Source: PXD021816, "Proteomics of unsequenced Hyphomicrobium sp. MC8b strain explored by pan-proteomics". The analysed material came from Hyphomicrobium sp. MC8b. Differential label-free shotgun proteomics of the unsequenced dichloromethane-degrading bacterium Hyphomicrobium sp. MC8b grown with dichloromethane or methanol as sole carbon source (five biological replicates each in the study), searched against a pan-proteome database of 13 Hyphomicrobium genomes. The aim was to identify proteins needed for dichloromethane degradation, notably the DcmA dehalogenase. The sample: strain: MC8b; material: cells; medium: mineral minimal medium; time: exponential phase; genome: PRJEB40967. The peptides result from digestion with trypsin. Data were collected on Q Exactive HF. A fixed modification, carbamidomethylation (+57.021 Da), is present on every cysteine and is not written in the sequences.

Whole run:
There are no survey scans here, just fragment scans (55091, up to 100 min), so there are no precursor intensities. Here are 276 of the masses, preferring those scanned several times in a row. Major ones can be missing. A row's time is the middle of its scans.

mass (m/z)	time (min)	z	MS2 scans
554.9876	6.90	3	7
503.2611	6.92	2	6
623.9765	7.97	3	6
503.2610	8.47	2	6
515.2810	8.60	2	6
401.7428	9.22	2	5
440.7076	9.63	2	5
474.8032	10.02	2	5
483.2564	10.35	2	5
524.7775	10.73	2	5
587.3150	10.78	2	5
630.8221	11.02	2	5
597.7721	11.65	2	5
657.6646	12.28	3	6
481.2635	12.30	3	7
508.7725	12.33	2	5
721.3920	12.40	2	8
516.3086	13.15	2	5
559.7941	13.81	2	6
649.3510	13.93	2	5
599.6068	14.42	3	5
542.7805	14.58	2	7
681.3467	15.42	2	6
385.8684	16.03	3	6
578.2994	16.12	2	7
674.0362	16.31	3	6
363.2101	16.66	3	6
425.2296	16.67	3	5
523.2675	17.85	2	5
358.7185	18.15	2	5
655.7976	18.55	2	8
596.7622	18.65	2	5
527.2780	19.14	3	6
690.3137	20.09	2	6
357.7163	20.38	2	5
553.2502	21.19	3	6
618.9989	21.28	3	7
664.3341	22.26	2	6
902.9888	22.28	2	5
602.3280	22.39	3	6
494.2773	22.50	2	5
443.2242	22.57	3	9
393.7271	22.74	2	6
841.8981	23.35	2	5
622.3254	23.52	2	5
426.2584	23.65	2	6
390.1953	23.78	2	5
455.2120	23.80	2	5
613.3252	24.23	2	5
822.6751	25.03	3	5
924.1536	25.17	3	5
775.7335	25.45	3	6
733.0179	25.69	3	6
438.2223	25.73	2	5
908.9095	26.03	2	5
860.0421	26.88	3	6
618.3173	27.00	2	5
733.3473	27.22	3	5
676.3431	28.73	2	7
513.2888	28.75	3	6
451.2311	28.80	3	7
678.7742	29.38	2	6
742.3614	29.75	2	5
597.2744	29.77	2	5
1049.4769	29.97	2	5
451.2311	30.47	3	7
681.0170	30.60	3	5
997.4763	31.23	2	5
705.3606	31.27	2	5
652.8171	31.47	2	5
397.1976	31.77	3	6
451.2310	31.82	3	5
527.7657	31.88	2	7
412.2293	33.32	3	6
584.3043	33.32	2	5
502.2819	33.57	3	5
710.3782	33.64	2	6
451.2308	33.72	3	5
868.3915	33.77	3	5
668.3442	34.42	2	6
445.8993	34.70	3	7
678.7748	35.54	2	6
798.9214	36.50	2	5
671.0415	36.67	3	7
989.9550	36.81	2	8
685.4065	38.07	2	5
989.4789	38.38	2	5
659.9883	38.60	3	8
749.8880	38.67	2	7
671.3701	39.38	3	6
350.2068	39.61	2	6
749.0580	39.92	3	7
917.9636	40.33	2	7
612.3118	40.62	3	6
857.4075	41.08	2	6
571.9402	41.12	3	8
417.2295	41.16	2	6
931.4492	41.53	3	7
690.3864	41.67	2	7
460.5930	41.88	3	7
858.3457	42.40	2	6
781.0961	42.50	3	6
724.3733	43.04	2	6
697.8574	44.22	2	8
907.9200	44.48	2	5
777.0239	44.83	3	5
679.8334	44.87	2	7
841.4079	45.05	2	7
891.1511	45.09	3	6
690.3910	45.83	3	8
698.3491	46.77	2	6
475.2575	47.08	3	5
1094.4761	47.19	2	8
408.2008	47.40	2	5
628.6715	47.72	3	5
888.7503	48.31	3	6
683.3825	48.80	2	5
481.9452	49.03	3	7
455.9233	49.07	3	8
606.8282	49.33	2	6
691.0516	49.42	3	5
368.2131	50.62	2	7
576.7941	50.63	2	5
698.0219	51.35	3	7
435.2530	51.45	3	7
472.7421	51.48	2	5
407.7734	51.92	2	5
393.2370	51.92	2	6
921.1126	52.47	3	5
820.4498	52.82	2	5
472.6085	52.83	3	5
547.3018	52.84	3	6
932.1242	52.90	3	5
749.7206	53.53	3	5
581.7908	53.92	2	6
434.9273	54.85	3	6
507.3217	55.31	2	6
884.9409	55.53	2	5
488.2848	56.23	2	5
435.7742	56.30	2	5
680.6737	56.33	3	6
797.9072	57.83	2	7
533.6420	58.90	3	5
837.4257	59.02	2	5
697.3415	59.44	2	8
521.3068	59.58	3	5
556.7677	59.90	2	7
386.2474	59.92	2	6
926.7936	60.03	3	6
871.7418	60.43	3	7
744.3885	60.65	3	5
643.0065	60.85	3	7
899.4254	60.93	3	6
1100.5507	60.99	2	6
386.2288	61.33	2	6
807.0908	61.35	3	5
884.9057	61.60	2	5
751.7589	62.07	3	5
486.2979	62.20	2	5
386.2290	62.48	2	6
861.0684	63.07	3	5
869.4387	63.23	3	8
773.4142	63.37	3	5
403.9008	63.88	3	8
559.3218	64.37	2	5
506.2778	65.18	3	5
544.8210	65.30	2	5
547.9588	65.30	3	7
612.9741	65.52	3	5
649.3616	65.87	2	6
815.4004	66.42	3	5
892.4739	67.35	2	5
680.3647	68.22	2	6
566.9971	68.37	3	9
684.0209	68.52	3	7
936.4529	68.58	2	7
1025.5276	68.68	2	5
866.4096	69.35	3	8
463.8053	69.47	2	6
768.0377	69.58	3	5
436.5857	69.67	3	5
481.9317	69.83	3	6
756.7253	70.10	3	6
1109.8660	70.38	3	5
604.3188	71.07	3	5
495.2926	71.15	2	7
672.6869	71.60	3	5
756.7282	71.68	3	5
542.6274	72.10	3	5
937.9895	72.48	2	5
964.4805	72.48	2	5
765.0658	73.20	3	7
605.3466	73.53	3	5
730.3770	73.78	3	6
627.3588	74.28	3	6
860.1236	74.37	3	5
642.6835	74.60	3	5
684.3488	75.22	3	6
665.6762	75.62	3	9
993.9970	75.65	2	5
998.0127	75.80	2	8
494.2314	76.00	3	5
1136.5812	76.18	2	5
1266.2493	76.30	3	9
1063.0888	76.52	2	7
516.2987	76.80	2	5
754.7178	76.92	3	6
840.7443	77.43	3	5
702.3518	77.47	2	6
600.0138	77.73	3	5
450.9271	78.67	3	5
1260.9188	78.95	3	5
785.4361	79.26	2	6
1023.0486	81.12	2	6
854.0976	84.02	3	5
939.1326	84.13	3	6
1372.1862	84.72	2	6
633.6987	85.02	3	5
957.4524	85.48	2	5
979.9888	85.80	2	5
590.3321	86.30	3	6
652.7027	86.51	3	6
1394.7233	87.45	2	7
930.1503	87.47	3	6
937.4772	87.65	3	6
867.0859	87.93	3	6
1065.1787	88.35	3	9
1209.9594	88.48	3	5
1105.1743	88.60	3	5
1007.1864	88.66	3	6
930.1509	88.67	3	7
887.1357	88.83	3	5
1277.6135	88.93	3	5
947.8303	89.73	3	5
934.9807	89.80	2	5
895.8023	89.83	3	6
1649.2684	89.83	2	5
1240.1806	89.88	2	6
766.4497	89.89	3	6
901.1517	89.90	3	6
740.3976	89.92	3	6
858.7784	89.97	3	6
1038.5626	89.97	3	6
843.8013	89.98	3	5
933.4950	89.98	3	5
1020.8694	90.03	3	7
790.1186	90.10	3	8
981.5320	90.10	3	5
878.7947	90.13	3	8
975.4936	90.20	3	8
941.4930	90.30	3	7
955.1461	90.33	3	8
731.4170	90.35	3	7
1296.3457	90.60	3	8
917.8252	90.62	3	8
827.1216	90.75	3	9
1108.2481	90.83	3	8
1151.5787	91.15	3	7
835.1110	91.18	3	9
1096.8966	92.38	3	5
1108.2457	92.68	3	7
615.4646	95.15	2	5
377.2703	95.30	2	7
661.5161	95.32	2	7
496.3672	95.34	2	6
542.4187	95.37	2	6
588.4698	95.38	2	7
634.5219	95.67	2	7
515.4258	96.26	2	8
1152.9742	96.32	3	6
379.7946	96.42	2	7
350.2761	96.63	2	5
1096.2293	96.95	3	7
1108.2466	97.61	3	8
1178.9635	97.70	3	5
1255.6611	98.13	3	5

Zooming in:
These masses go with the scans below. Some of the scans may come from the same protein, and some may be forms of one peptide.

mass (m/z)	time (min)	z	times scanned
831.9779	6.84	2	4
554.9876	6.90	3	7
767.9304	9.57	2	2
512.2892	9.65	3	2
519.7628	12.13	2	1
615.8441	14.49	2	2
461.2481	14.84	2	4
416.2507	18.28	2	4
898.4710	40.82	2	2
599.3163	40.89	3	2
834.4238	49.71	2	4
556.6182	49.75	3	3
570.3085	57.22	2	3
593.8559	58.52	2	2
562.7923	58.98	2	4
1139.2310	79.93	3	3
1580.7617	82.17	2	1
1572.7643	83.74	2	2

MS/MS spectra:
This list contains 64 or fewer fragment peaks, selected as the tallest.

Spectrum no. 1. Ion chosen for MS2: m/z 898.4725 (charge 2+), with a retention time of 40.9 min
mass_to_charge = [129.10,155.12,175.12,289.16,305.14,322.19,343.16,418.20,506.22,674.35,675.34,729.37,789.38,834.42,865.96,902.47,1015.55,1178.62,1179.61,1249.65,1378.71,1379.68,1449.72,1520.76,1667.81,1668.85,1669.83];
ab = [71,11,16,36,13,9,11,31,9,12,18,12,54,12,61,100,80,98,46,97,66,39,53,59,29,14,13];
Peptide: KFAAEAYILNKEEGGR
Reliability: 0.99
Fragment matches: y1 175.12, y3 289.16, int(AAEA) 343.16, y4 418.20, y6 675.34, y7 789.38, y15²⁺ 834.42, y8 902.47, y9 1015.55, y10 1178.62, y11 1249.65, b12 1378.71, y13 1449.72, y14 1520.76, y15 1667.81

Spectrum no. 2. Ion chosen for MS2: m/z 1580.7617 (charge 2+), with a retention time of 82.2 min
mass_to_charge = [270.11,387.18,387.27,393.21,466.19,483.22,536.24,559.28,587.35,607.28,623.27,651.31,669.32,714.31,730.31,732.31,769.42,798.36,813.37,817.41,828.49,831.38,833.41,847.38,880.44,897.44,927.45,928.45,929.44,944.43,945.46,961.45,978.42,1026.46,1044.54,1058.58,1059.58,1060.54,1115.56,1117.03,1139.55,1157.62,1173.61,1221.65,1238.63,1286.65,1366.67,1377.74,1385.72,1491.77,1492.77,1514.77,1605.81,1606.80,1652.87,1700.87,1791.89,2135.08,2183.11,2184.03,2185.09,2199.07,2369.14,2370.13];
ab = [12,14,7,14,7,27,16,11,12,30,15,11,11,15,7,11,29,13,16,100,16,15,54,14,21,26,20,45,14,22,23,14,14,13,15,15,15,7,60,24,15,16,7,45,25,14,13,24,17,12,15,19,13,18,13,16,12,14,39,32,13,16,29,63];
Peptide: LAEGTEMVM(ox)PGDNVSVT(fo)VELVQPIAMEEK
Reliability: 0.35
Fragment matches: int(PGD) 270.11, y3-H2O 387.18, int(PGDNV) 483.22, y4 536.24, y5 607.28, b7-H2O 714.31, b7 732.31, b8-H2O 813.37, y7 817.41, b8 831.38, y8-H2O 927.45, y8-NH3 928.45, y8 945.46, b9 978.42, y9 1044.54, y10 1157.62, y11 1286.65, y12 1385.72, y13 1514.77, y15 1700.87, y20 2183.11

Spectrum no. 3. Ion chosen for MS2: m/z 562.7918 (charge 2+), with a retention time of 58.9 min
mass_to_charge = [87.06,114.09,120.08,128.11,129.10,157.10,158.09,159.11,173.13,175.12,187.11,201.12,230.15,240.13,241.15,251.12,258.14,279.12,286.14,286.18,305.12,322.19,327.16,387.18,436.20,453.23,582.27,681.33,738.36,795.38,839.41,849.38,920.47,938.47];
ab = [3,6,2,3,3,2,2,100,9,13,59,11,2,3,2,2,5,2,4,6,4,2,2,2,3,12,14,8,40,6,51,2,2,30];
Peptide: SVVTGVEMFR
Reliability: 0.99
Fragment matches: immonium F 120.08, int(GV-CO) 129.10, int(GV) 157.10, y1-NH3 158.09, a2 159.11, int(VT-CO) 173.13, y1 175.12, b2 187.11, int(VT) 201.12, int(VTG-H2O) 240.13, int(MF-CO) 251.12, int(VTG) 258.14, int(MF) 279.12, int(GVE) 286.14, b3 286.18, y2 322.19, int(TGVE) 387.18, y3-NH3 436.20, y3 453.23, y4 582.27, y5 681.33, y6 738.36, y7 839.41, y8-H2O 920.47, y8 938.47

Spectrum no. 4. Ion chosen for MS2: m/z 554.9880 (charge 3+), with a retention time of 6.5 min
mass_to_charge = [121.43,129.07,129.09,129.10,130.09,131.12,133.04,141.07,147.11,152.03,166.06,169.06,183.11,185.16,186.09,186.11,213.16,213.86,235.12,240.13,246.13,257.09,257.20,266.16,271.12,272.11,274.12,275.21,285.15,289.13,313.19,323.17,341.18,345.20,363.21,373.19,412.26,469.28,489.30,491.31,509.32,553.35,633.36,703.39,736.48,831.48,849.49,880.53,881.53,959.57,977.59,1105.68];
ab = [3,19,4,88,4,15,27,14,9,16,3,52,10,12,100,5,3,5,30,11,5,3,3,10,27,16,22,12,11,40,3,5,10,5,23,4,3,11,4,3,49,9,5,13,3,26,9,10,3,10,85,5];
Peptide: GQVLCKPGSVKPHKK
Reliability: 0.99
Fragment matches: y1-H2O 129.10, y1-NH3 130.09, immonium C(cam) 133.04, y1 147.11, b2-NH3 169.06, int(VL-CO) 185.16, b2 186.09, int(VL) 213.16, int(PH) 235.12, int(LC-CO) 246.13, y2-H2O 257.20, int(HK) 266.16, int(LC) 274.12, y2 275.21, b3 285.15, int(CK) 289.13, int(PGSV) 341.18, int(KPH) 363.21, int(VLC) 373.19, y3 412.26, int(PGSVK) 469.28, y9²⁺ 489.30, y4-H2O 491.31, y4 509.32, y10²⁺ 553.35, y11²⁺ 633.36, y6 736.48, y8 880.53, y9-H2O 959.57, y9 977.59, y10 1105.68

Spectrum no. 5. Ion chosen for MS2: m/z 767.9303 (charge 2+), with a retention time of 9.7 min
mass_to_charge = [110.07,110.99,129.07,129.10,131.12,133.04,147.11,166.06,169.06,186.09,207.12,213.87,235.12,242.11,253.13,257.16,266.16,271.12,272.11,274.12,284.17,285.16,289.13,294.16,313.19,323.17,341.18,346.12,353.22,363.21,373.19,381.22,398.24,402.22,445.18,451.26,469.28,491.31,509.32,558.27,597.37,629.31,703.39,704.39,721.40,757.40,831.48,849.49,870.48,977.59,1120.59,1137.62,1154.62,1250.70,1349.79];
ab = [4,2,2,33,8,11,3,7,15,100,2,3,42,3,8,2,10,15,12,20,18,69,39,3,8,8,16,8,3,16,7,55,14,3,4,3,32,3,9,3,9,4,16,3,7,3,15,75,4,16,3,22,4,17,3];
Compared with scan 4, the neutral mass is about 128.10 Da lighter. The peaks in common include scan 4's b2, b3 and y1. Moved by the same mass: scan 4's y3 to 284.17 (y2 here), y4 to 381.22 (y3 here), y9 to 849.49 (y8 here), y10 to 977.59 (y9 here).
Peptide: GQVLCKPGSVKPHK
Reliability: 0.99
Fragment matches: immonium H 110.07, y1-H2O 129.10, immonium C(cam) 133.04, y1 147.11, b2-NH3 169.06, b2 186.09, int(PH-CO) 207.12, int(PH) 235.12, int(PGS) 242.11, a3 257.16, y2-H2O 266.16, int(LC) 274.12, y2 284.17, b3 285.16, int(CK) 289.13, int(PGSV) 341.18, y3-H2O 363.21, int(VLC) 373.19, y3 381.22, b4 398.24, int(LCK) 402.22, int(PGSVK) 469.28, y4-H2O 491.31, y4 509.32, b5 558.27, y8-H2O 831.48, y8 849.49, y9 977.59, y10-NH3 1120.59, y10 1137.62, b11 1154.62, y11 1250.70

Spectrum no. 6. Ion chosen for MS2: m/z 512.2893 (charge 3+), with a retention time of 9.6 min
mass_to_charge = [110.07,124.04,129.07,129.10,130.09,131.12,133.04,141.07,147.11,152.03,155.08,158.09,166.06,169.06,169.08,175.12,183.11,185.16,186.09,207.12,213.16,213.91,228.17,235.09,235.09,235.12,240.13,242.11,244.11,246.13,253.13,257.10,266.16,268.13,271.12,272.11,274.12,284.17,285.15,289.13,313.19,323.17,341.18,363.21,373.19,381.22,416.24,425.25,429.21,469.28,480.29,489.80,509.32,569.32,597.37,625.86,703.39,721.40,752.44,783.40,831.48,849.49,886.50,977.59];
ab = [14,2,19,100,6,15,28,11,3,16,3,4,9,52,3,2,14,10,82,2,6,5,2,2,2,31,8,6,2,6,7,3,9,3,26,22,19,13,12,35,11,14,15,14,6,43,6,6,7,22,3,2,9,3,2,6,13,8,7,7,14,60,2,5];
Same neutral mass as scan 5, in a different charge state and at about the same time. Shared peaks include that scan's b2, b3, y1, y2, y3, y4, y8 and y9.
Peptide: GQVLCKPGSVKPHK
Reliability: 0.99
Fragment matches: immonium H 110.07, y1-H2O 129.10, y1-NH3 130.09, immonium C(cam) 133.04, y1 147.11, a2 158.09, b2-NH3 169.06, b2 186.09, int(PGS) 242.11, y2-H2O 266.16, b3-NH3 268.13, y2 284.17, b3 285.15, int(PGSV) 341.18, y3-H2O 363.21, y3 381.22, y8-H2O²⁺ 416.24, y8²⁺ 425.25, int(PGSVK) 469.28, y9-H2O²⁺ 480.29, y4 509.32, y10²⁺ 569.32, y11²⁺ 625.86, y7 752.44, y8-H2O 831.48, y8 849.49, y9 977.59

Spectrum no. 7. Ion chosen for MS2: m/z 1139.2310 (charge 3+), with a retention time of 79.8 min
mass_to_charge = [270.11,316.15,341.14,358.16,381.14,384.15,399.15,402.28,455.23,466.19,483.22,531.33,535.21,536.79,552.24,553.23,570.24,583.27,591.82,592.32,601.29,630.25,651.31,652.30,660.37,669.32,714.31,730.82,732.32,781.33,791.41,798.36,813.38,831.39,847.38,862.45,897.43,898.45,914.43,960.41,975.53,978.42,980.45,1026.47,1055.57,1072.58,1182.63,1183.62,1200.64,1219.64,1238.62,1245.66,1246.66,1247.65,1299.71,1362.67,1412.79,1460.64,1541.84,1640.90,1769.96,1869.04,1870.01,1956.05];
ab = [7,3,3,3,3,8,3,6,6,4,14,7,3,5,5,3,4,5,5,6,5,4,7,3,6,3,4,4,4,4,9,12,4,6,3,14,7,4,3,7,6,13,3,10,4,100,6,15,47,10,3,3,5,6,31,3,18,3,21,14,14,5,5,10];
Peptide: LAEGTEMVM(ox)PGDNVSVT(fo)VELVQPIAMEEKVR
Reliability: 0.85
Fragment matches: int(PGD) 270.11, int(SVT(fo)) 316.15, int(T(fo)VE) 358.16, int(PGDN) 384.15, y3 402.28, int(PGDNV) 483.22, y4 531.33, y9²⁺ 536.79, b6-H2O 583.27, y10-H2O²⁺ 591.82, y10-NH3²⁺ 592.32, b6 601.29, y5 660.37, b7-H2O 714.31, b7 732.32, y6 791.41, b8-H2O 813.38, b8 831.39, y7 862.45, b9-CH4SO 914.43, b9-H2O 960.41, y8 975.53, b9 978.42, y9-NH3 1055.57, y9 1072.58, y10-H2O 1182.63, y10-NH3 1183.62, y10 1200.64, y22²⁺ 1219.64, y11 1299.71, y12 1412.79, b14 1460.64, y13 1541.84, y14 1640.90, y15 1769.96, y16 1869.04, y17 1956.05

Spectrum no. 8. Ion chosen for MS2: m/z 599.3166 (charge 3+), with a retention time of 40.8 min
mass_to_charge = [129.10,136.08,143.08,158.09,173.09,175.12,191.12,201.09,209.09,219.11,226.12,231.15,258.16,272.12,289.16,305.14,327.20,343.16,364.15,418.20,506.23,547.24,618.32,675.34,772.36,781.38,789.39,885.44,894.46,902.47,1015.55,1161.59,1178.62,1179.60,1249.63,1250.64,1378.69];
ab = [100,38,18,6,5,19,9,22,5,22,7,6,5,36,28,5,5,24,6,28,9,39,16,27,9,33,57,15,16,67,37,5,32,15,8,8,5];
The same neutral mass as scan 1, in a different charge state and at about the same time. Shared peaks include that scan's y3, y4, y6, y7, y8, y9, y10 and y11.
Peptide: KFAAEAYILNKEEGGR
Reliability: 0.99
Fragment matches: immonium Y 136.08, int(AA) 143.08, y1-NH3 158.09, int(AE-CO) 173.09, y1 175.12, int(FA-CO) 191.12, int(AE) 201.09, int(FA) 219.11, b2-H2O 258.16, int(AAE) 272.12, y3 289.16, int(EAY) 364.15, y4 418.20, y5 547.24, b6 618.32, y6 675.34, y7-NH3 772.36, b7 781.38, y7 789.39, y8-NH3 885.44, b8 894.46, y8 902.47, y9 1015.55, y10-NH3 1161.59, y10 1178.62, y11 1249.63, y11 13C 1250.64, y12 1378.69

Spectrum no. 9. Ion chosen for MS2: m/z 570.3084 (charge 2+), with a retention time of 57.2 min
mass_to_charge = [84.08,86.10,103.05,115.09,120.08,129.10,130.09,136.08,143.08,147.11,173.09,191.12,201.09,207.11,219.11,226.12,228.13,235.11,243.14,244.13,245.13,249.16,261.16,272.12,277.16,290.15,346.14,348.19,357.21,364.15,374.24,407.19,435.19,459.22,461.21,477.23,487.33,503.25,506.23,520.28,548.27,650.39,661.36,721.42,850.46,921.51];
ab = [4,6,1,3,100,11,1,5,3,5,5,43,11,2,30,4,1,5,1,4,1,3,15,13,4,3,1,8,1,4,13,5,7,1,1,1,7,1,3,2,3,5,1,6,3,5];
Peptide: FAAEAYILNK
Reliability: 0.99
Fragment matches: immonium K-NH3 84.08, immonium L/I 86.10, int(AA-CO) 115.09, immonium F 120.08, y1-H2O 129.10, y1-NH3 130.09, immonium Y 136.08, int(AA) 143.08, y1 147.11, int(AE-CO) 173.09, a2 191.12, int(AE) 201.09, int(AY-CO) 207.11, b2 219.11, int(LN) 228.13, int(AY) 235.11, y2-H2O 243.14, y2-NH3 244.13, int(YI-CO) 249.16, y2 261.16, int(AAE) 272.12, int(YI) 277.16, b3 290.15, int(EAY-H2O) 346.14, int(AYI) 348.19, y3-NH3 357.21, int(EAY) 364.15, y3 374.24, int(AEAY) 435.19, y4 487.33, y5 650.39, y6 721.42, y7 850.46, y8 921.51

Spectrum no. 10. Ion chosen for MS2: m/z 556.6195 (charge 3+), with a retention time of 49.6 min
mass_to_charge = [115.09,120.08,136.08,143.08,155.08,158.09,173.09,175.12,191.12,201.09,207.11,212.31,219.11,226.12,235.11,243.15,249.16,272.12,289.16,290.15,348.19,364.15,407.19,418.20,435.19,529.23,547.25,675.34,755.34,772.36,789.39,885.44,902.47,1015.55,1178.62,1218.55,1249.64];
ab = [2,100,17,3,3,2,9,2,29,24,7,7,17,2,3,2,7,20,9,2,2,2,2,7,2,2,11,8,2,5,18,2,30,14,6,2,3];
Against scan 8, this peptide measures about 128.09 Da lighter. The peaks in common include scan 8's y4, y5, y6, y7, y8, y9, y10 and y11.
Peptide: FAAEAYILNKEEGGR
Reliability: 0.99
Fragment matches: int(AA-CO) 115.09, immonium F 120.08, immonium Y 136.08, int(AA) 143.08, y1-NH3 158.09, int(AE-CO) 173.09, y1 175.12, a2 191.12, int(AE) 201.09, int(AY-CO) 207.11, b2 219.11, int(AY) 235.11, int(NK) 243.15, int(AAE) 272.12, y3 289.16, b3 290.15, int(AYI) 348.19, int(EAY) 364.15, y4 418.20, int(AEAY) 435.19, y5-H2O 529.23, y5 547.25, y6 675.34, y7-NH3 772.36, y7 789.39, y8-NH3 885.44, y8 902.47, y9 1015.55, y10 1178.62, y11 1249.64

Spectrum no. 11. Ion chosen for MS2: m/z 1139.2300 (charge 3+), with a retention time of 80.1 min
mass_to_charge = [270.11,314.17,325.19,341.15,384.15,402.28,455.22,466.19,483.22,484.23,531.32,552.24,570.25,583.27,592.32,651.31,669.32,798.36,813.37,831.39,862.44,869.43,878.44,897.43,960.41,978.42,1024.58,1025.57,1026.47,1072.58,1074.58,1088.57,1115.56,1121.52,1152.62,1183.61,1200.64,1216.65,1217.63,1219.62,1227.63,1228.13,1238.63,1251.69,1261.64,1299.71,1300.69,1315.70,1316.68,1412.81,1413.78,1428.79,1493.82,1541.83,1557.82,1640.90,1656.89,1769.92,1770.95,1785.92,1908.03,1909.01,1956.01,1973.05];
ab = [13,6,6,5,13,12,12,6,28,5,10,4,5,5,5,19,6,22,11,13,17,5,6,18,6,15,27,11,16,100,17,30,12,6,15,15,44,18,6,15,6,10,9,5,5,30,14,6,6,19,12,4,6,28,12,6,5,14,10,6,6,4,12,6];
Peptide: LAEGTEMVM(ox)PGDNVSVT(fo)VELVQPIAMEEKVR
Reliability: 0.30
Fragment matches: int(PGD) 270.11, b3 314.17, int(VQP) 325.19, int(PGDN) 384.15, y3 402.28, int(PGDNV) 483.22, y4 531.32, int(PGDNVS) 570.25, b6-H2O 583.27, y10-NH3²⁺ 592.32, b8-H2O 813.37, b8 831.39, y7 862.44, b9-H2O 960.41, b9 978.42, y9 1072.58, y10-NH3 1183.61, y10 1200.64, y22²⁺ 1219.62, y11 1299.71, y12 1412.81, y13 1541.83, y14 1640.90, y15 1769.92, y17 1956.01

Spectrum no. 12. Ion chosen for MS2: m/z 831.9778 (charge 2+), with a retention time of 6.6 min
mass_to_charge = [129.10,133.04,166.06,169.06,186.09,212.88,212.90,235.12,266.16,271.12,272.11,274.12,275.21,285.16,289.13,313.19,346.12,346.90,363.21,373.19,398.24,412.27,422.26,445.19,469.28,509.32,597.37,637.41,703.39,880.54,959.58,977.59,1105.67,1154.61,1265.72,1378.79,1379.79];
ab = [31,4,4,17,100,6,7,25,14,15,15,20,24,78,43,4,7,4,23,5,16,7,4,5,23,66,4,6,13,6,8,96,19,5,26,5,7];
Same neutral mass as scan 4, in a different charge state and at about the same time. Recurring here: that scan's b2, b3, y2, y3, y4, y8 and y9.
Peptide: GQVLCKPGSVKPHKK
Reliability: 0.99
Fragment matches: y1-H2O 129.10, immonium C(cam) 133.04, b2-NH3 169.06, b2 186.09, int(PH) 235.12, int(HK) 266.16, int(LC) 274.12, y2 275.21, b3 285.16, int(CK) 289.13, int(KPH) 363.21, int(VLC) 373.19, b4 398.24, y3 412.27, int(PGSVK) 469.28, y4 509.32, y5 637.41, y8 880.54, y9-H2O 959.58, y9 977.59, y11 1265.72, y12 1378.79, y12 13C 1379.79

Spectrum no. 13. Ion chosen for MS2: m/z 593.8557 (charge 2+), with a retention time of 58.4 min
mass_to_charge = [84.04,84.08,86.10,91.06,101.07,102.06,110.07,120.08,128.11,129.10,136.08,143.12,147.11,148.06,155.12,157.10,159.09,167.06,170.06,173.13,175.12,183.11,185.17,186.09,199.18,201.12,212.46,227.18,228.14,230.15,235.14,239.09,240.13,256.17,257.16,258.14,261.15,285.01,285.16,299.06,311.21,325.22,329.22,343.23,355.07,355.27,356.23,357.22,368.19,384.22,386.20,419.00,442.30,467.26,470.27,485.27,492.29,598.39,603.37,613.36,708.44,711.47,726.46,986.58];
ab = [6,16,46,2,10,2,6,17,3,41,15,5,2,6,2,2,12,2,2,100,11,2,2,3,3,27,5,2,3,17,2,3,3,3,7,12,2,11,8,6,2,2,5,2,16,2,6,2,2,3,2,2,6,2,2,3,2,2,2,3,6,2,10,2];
Peptide: TVGAGVVTKILE
Reliability: 0.50
Runners-up: TVGAGVVTKIIE - 0.50
I/L variants: identical fragment masses.
Fragment matches, assuming the first: immonium E-H2O 84.04, immonium K-NH3 84.08, immonium L/I 86.10, immonium E 102.06, int(VG-CO) 129.10, y1 148.06, int(VG) 157.10, a2 173.13, b2-H2O 183.11, int(GAG) 186.09, int(IL-CO) 199.18, b2 201.12, int(IL) 227.18, int(VGA) 228.14, a3 230.15, b3-H2O 240.13, int(GVV) 256.17, b3 258.14, y2 261.15, int(VGAG) 285.16, int(VTK-H2O) 311.21, int(TKI-H2O) 325.22, int(VTK) 329.22, int(TKI) 343.23, b5-H2O 368.19, b5 386.20, int(VTKI) 442.30, b6-H2O 467.26, b6 485.27, y5 603.37, y10 986.58

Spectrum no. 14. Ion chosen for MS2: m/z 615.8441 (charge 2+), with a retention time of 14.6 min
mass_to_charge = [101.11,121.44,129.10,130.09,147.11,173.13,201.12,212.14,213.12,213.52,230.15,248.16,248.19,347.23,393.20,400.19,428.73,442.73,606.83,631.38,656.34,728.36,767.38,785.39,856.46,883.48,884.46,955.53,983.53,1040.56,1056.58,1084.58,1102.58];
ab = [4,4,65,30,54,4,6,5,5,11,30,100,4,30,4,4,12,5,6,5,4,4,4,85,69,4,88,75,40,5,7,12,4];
Peptide: EGGRTVGAGVVTK
Reliability: 0.99
Fragment matches: immonium K 101.11, y1-H2O 129.10, y1-NH3 130.09, y1 147.11, int(TV-CO) 173.13, int(TV) 201.12, y2-H2O 230.15, y2 248.16, y3 347.23, b9²⁺ 393.20, b4 400.19, b10²⁺ 442.73, precursor-H2O²⁺ 606.83, y7 631.38, b9-H2O 767.38, b9 785.39, a10 856.46, b10 884.46, a11 955.53, b11 983.53, a12 1056.58, b12 1084.58

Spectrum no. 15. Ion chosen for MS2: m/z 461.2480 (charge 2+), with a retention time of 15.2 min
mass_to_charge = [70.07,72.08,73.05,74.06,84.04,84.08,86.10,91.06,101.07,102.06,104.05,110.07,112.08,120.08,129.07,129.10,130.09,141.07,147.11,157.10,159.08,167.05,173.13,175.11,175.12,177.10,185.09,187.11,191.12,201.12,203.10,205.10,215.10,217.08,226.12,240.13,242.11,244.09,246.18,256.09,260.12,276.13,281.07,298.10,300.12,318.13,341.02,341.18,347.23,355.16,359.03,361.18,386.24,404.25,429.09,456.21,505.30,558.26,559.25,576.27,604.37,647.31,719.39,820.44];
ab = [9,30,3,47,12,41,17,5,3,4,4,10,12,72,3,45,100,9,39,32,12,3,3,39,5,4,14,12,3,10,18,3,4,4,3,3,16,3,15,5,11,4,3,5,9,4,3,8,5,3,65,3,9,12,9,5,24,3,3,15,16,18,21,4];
Peptide: TTDVTGTVK
Reliability: 0.99
Fragment matches: immonium V 72.08, a1 74.06, immonium K-NH3 84.08, y1-H2O 129.10, y1-NH3 130.09, int(TG-H2O) 141.07, y1 147.11, int(TG) 159.08, int(VT-CO) 173.13, a2 175.11, b2-H2O 185.09, int(DV-CO) 187.11, int(VT) 201.12, b2 203.10, int(DV) 215.10, int(TD) 217.08, int(TGT-H2O) 242.11, y2 246.18, int(TGT) 260.12, b3-H2O 300.12, b3 318.13, y3 347.23, y4-H2O 386.24, y4 404.25, y5 505.30, y6 604.37, y7 719.39, y8 820.44

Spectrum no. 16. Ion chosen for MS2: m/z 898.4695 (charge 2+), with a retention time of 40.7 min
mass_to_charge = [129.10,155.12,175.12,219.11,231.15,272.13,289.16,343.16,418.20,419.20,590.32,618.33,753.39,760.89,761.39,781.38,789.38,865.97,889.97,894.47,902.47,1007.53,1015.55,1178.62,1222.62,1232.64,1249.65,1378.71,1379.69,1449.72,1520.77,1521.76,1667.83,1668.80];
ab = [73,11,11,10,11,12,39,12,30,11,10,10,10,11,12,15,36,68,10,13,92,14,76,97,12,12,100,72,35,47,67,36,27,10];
The same neutral mass as scan 8, at another charge and at about the same time. Shared peaks include that scan's y1, y3, y4, y7, y8, y9, y10 and y11.
Peptide: KFAAEAYILNKEEGGR
Reliability: 0.99
Fragment matches: y1 175.12, int(FA) 219.11, int(AAE) 272.13, y3 289.16, int(AAEA) 343.16, y4 418.20, b6 618.33, a7 753.39, y14²⁺ 760.89, y14²⁺ 13C 761.39, b7 781.38, y7 789.38, precursor-NH3²⁺ 889.97, b8 894.47, y8 902.47, y9 1015.55, y10 1178.62, y11-NH3 1232.64, y11 1249.65, b12 1378.71, y13 1449.72, y14 1520.77, y15 1667.83

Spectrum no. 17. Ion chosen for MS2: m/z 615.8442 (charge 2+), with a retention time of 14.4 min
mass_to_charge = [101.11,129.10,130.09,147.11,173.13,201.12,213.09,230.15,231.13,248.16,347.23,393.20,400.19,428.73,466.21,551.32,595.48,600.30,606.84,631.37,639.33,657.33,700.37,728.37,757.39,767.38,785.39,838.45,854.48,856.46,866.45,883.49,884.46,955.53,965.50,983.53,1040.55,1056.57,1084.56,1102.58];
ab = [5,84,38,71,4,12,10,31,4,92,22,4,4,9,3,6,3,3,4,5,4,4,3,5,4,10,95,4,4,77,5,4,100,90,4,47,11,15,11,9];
Same precursor as scan 14 and at about the same time. Recurring here: scan 14's b9²⁺, b10, b11, b12, y1, y2, y3 and y7.
Peptide: EGGRTVGAGVVTK
Reliability: 0.99
Fragment matches: immonium K 101.11, y1-H2O 129.10, y1-NH3 130.09, y1 147.11, int(TV-CO) 173.13, int(TV) 201.12, y2-H2O 230.15, y2-NH3 231.13, y2 248.16, y3 347.23, b9²⁺ 393.20, b4 400.19, y12²⁺ 551.32, b6 600.30, precursor-H2O²⁺ 606.84, y7 631.37, b7-H2O 639.33, b7 657.33, a8 700.37, b8 728.37, a9 757.39, b9-H2O 767.38, b9 785.39, a10 856.46, b10-H2O 866.45, b10 884.46, a11 955.53, b11-H2O 965.50, b11 983.53, a12 1056.57, b12 1084.56

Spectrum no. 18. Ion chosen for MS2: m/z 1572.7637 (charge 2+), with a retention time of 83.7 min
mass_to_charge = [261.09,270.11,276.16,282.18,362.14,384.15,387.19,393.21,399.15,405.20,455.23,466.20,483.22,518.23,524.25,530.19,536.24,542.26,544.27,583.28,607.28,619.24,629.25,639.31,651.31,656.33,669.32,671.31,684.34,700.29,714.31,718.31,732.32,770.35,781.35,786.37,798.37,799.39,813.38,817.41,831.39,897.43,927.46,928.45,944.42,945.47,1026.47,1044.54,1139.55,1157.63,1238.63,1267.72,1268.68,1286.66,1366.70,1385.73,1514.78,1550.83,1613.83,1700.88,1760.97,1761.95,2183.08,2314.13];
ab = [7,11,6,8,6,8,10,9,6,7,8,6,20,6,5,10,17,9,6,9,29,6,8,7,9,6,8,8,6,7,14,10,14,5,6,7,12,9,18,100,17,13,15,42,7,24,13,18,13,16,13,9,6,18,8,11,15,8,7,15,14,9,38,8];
Peptide: LAEGTEMVMPGDNVSVT(fo)VELVQPIAMEEK
Reliability: 0.90
Fragment matches: int(EM) 261.09, int(PGD) 270.11, y2 276.16, int(PIA) 282.18, int(TEM) 362.14, int(PGDN) 384.15, y3-H2O 387.19, y3 405.20, int(PGDNV) 483.22, y4-H2O 518.23, y4 536.24, int(PIAME) 542.26, y5 607.28, int(PIAMEE) 671.31, b7-H2O 714.31, b7 732.32, b8-H2O 813.38, y7 817.41, b8 831.39, y8-H2O 927.46, y8-NH3 928.45, b9-H2O 944.42, y8 945.47, y9 1044.54, y10 1157.63, y11 1286.66, y12 1385.73, y13 1514.78, y15 1700.88, y20 2183.08, y21 2314.13

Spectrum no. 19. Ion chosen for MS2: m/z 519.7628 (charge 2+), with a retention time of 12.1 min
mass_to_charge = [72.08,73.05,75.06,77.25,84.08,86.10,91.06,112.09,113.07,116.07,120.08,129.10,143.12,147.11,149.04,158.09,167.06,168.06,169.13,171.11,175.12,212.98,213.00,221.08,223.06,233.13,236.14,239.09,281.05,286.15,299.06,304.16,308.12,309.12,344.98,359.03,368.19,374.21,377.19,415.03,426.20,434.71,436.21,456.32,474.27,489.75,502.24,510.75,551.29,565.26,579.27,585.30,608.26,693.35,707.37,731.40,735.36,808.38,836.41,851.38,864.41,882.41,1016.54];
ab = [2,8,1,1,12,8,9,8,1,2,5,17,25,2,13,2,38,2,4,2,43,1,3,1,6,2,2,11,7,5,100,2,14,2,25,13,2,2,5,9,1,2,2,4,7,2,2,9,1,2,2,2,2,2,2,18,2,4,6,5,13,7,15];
Peptide: GIDKEAVER plus a sodium ion in place of a proton (+21.982 Da), site not determined
Reliability: 0.90
Fragment matches: immonium V 72.08, immonium K-NH3 84.08, immonium L/I 86.10, immonium R-NH3 112.09, a2 143.12, y1-NH3 158.09, b2 171.11, y1 175.12, y2-H2O 286.15, y2 304.16, b3 308.12, b7²⁺ 368.19, y7-NH3²⁺ 426.20, y7²⁺ 434.71, b4 436.21, y4 474.27, precursor-H2O²⁺ 510.75, b5 565.26, y5-H2O 585.30, a7 707.37, y6 731.40, b7 735.36, a8 836.41, y7-NH3 851.38, b8 864.41

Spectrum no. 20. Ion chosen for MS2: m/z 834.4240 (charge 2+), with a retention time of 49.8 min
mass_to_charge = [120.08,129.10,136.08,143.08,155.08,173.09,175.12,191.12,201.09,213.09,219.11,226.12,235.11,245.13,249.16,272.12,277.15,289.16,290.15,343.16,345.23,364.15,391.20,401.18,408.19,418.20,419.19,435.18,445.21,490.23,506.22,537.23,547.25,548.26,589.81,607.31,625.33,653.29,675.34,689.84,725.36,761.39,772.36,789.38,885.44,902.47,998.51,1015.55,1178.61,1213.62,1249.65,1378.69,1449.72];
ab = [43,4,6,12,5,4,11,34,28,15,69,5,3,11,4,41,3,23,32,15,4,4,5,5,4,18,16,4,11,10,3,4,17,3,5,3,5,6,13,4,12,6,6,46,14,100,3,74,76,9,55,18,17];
Same neutral mass as scan 10, at another charge and at about the same time. Shared peaks include that scan's y4, y5, y6, y7, y8, y9, y10 and y11.
Peptide: FAAEAYILNKEEGGR
Reliability: 0.99
Fragment matches: immonium F 120.08, immonium Y 136.08, int(AA) 143.08, int(AE-CO) 173.09, y1 175.12, a2 191.12, int(AE) 201.09, b2 219.11, int(AY) 235.11, int(YI-CO) 249.16, int(AAE) 272.12, int(YI) 277.15, y3 289.16, b3 290.15, int(AAEA) 343.16, int(EAY) 364.15, a4 391.20, b4-H2O 401.18, y4 418.20, b4 419.19, int(AEAY) 435.18, b5 490.23, y5 547.25, y10²⁺ 589.81, y11²⁺ 625.33, b6 653.29, y6 675.34, y12²⁺ 689.84, y13²⁺ 725.36, y7-NH3 772.36, y7 789.38, y8-NH3 885.44, y8 902.47, y9-NH3 998.51, y9 1015.55, y10 1178.61, y11 1249.65, y12 1378.69, y13 1449.72

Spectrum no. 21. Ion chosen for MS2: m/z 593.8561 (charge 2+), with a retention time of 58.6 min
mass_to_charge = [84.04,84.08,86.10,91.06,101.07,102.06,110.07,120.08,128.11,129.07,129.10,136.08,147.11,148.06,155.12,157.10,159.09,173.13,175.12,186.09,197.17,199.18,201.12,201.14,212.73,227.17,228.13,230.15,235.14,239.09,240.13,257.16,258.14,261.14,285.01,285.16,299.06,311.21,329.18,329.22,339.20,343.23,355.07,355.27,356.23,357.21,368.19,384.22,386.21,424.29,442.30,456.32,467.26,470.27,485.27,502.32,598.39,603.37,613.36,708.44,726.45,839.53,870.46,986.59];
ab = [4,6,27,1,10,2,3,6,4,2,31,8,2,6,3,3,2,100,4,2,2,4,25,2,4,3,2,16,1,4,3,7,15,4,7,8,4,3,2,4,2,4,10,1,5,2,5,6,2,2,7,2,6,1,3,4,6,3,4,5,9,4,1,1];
Peptide: TVGAGVVTKILE
Reliability: 0.50
Runners-up: TVGAGVVTKIIE - 0.50
I/L variants: identical fragment masses.
Fragment matches, assuming the first: immonium E-H2O 84.04, immonium K-NH3 84.08, immonium L/I 86.10, int(GA-CO) 101.07, immonium E 102.06, int(GA) 129.07, int(VG-CO) 129.10, y1 148.06, int(VG) 157.10, a2 173.13, int(GAG) 186.09, int(IL-CO) 199.18, b2 201.12, int(IL) 227.17, int(VGA) 228.13, a3 230.15, b3-H2O 240.13, b3 258.14, y2 261.14, int(VGAG) 285.16, int(VTK-H2O) 311.21, b4 329.18, int(VTK) 329.22, int(TKI) 343.23, int(KIL) 355.27, int(GVVT) 357.21, b5-H2O 368.19, b5 386.21, int(VTKI) 442.30, int(TKIL) 456.32, b6-H2O 467.26, b6 485.27, y4 502.32, y5 603.37, y10 986.59

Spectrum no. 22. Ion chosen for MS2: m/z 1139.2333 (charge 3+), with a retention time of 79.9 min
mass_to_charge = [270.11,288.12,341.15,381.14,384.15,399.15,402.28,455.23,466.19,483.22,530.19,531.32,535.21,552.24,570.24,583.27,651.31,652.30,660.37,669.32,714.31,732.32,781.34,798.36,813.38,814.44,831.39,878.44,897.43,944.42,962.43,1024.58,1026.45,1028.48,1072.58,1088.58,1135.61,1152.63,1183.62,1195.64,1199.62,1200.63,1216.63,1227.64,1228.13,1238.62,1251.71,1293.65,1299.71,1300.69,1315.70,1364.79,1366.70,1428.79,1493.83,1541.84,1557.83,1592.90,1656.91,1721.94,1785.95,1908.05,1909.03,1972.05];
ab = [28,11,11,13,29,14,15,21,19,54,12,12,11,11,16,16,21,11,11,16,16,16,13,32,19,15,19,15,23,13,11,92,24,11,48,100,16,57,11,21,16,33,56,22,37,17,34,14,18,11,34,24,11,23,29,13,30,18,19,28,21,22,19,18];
The same precursor as scan 7 and at about the same time. A modification may sit on another residue here, which would move the fragments between the two sites. Recurring here: scan 7's b7, b8, y3, y4 and y5.
Peptide: LAEGTEMVMPGDNVSVT(fo)VELVQPIAM(ox)EEKVR
Reliability: 0.85
Runners-up: LAEGTEMVMPGDNVS(fo)VTVELVQPIAM(ox)EEKVR - 0.05
Too few site-determining ions to place the modification firmly.
Fragment matches, assuming the first: int(PGD) 270.11, int(EGT) 288.12, int(PGDN) 384.15, y3 402.28, int(PGDNV) 483.22, y4 531.32, b6-H2O 583.27, y5 660.37, b7-H2O 714.31, b7 732.32, b8-H2O 813.38, y7-CH4SO 814.44, b8 831.39, y7 878.44, b9-H2O 944.42, b9 962.43, y9-CH4SO 1024.58, y9 1088.58, y10-CH4SO 1152.63, y22-CH4SO²⁺ 1195.64, y10-NH3 1199.62, y10 1216.63, y22²⁺ 1227.64, y22²⁺ 13C 1228.13, y11-CH4SO 1251.71, y11 1315.70, y12-CH4SO 1364.79, y12 1428.79, y13-CH4SO 1493.83, y13 1557.83, y14-CH4SO 1592.90, y14 1656.91, y15-CH4SO 1721.94, y15 1785.95, y17 1972.05

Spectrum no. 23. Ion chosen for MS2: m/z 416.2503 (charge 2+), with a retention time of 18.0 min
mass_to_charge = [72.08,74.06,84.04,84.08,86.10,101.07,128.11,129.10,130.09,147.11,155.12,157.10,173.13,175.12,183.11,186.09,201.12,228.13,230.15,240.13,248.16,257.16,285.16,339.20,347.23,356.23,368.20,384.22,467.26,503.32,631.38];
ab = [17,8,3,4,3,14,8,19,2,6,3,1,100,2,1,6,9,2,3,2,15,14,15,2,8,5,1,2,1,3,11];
Compared with scan 14, this peptide measures about 399.19 Da lighter. Recurring here: scan 14's y1, y2, y3 and y7.
Peptide: TVGAGVVTK
Reliability: 0.99
Fragment matches: immonium V 72.08, a1 74.06, immonium K-NH3 84.08, y1-H2O 129.10, y1-NH3 130.09, y1 147.11, int(VG) 157.10, a2 173.13, b2-H2O 183.11, int(GAG) 186.09, b2 201.12, int(VGA) 228.13, a3 230.15, b3-H2O 240.13, y2 248.16, int(VGAG) 285.16, y3 347.23, b5-H2O 368.20, b6-H2O 467.26, y5 503.32, y7 631.38

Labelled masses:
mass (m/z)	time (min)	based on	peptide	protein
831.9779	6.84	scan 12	GQVLCKPGSVKPHKK	tuf
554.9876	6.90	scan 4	GQVLCKPGSVKPHKK	tuf
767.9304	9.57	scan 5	GQVLCKPGSVKPHK	tuf
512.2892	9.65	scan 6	GQVLCKPGSVKPHK	tuf
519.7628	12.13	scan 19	GIDKEAVER + a sodium ion in place of a proton (+21.982 Da) (site open)	tuf
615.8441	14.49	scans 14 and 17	EGGRTVGAGVVTK	tuf
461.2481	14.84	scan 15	TTDVTGTVK	tuf
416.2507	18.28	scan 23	TVGAGVVTK	tuf
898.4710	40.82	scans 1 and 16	KFAAEAYILNKEEGGR	tuf
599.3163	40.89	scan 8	KFAAEAYILNKEEGGR	tuf
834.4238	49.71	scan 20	FAAEAYILNKEEGGR	tuf
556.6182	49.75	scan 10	FAAEAYILNKEEGGR	tuf
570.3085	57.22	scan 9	FAAEAYILNK	tuf
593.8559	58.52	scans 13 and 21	TVGAGVVTKILE (I or L uncertain)	tuf
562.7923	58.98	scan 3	SVVTGVEMFR	tuf
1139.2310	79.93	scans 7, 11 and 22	LAEGTEMVM(ox)PGDNVSVT(fo)VELVQPIAMEEKVR	tuf
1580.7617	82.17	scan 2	LAEGTEMVM(ox)PGDNVSVT(fo)VELVQPIAMEEK (only a guess)	tuf, if the peptide is right
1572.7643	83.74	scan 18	LAEGTEMVMPGDNVSVT(fo)VELVQPIAMEEK	tuf

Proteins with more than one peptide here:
- Scans 1, 3, 4, 5, 6, 7, 8, 9, 10, 12, 13, 14, 15, 16, 17, 18, 19, 20, 21, 22 and 23: 13 peptides of Elongation factor Tu (tuf, A0A1I7ND00, Hyphomicrobium facile). These scans cover residues 262-271, 289-327, 343-382 and 387-402 of its 402 residues. Scans 2 and 11 may belong here too.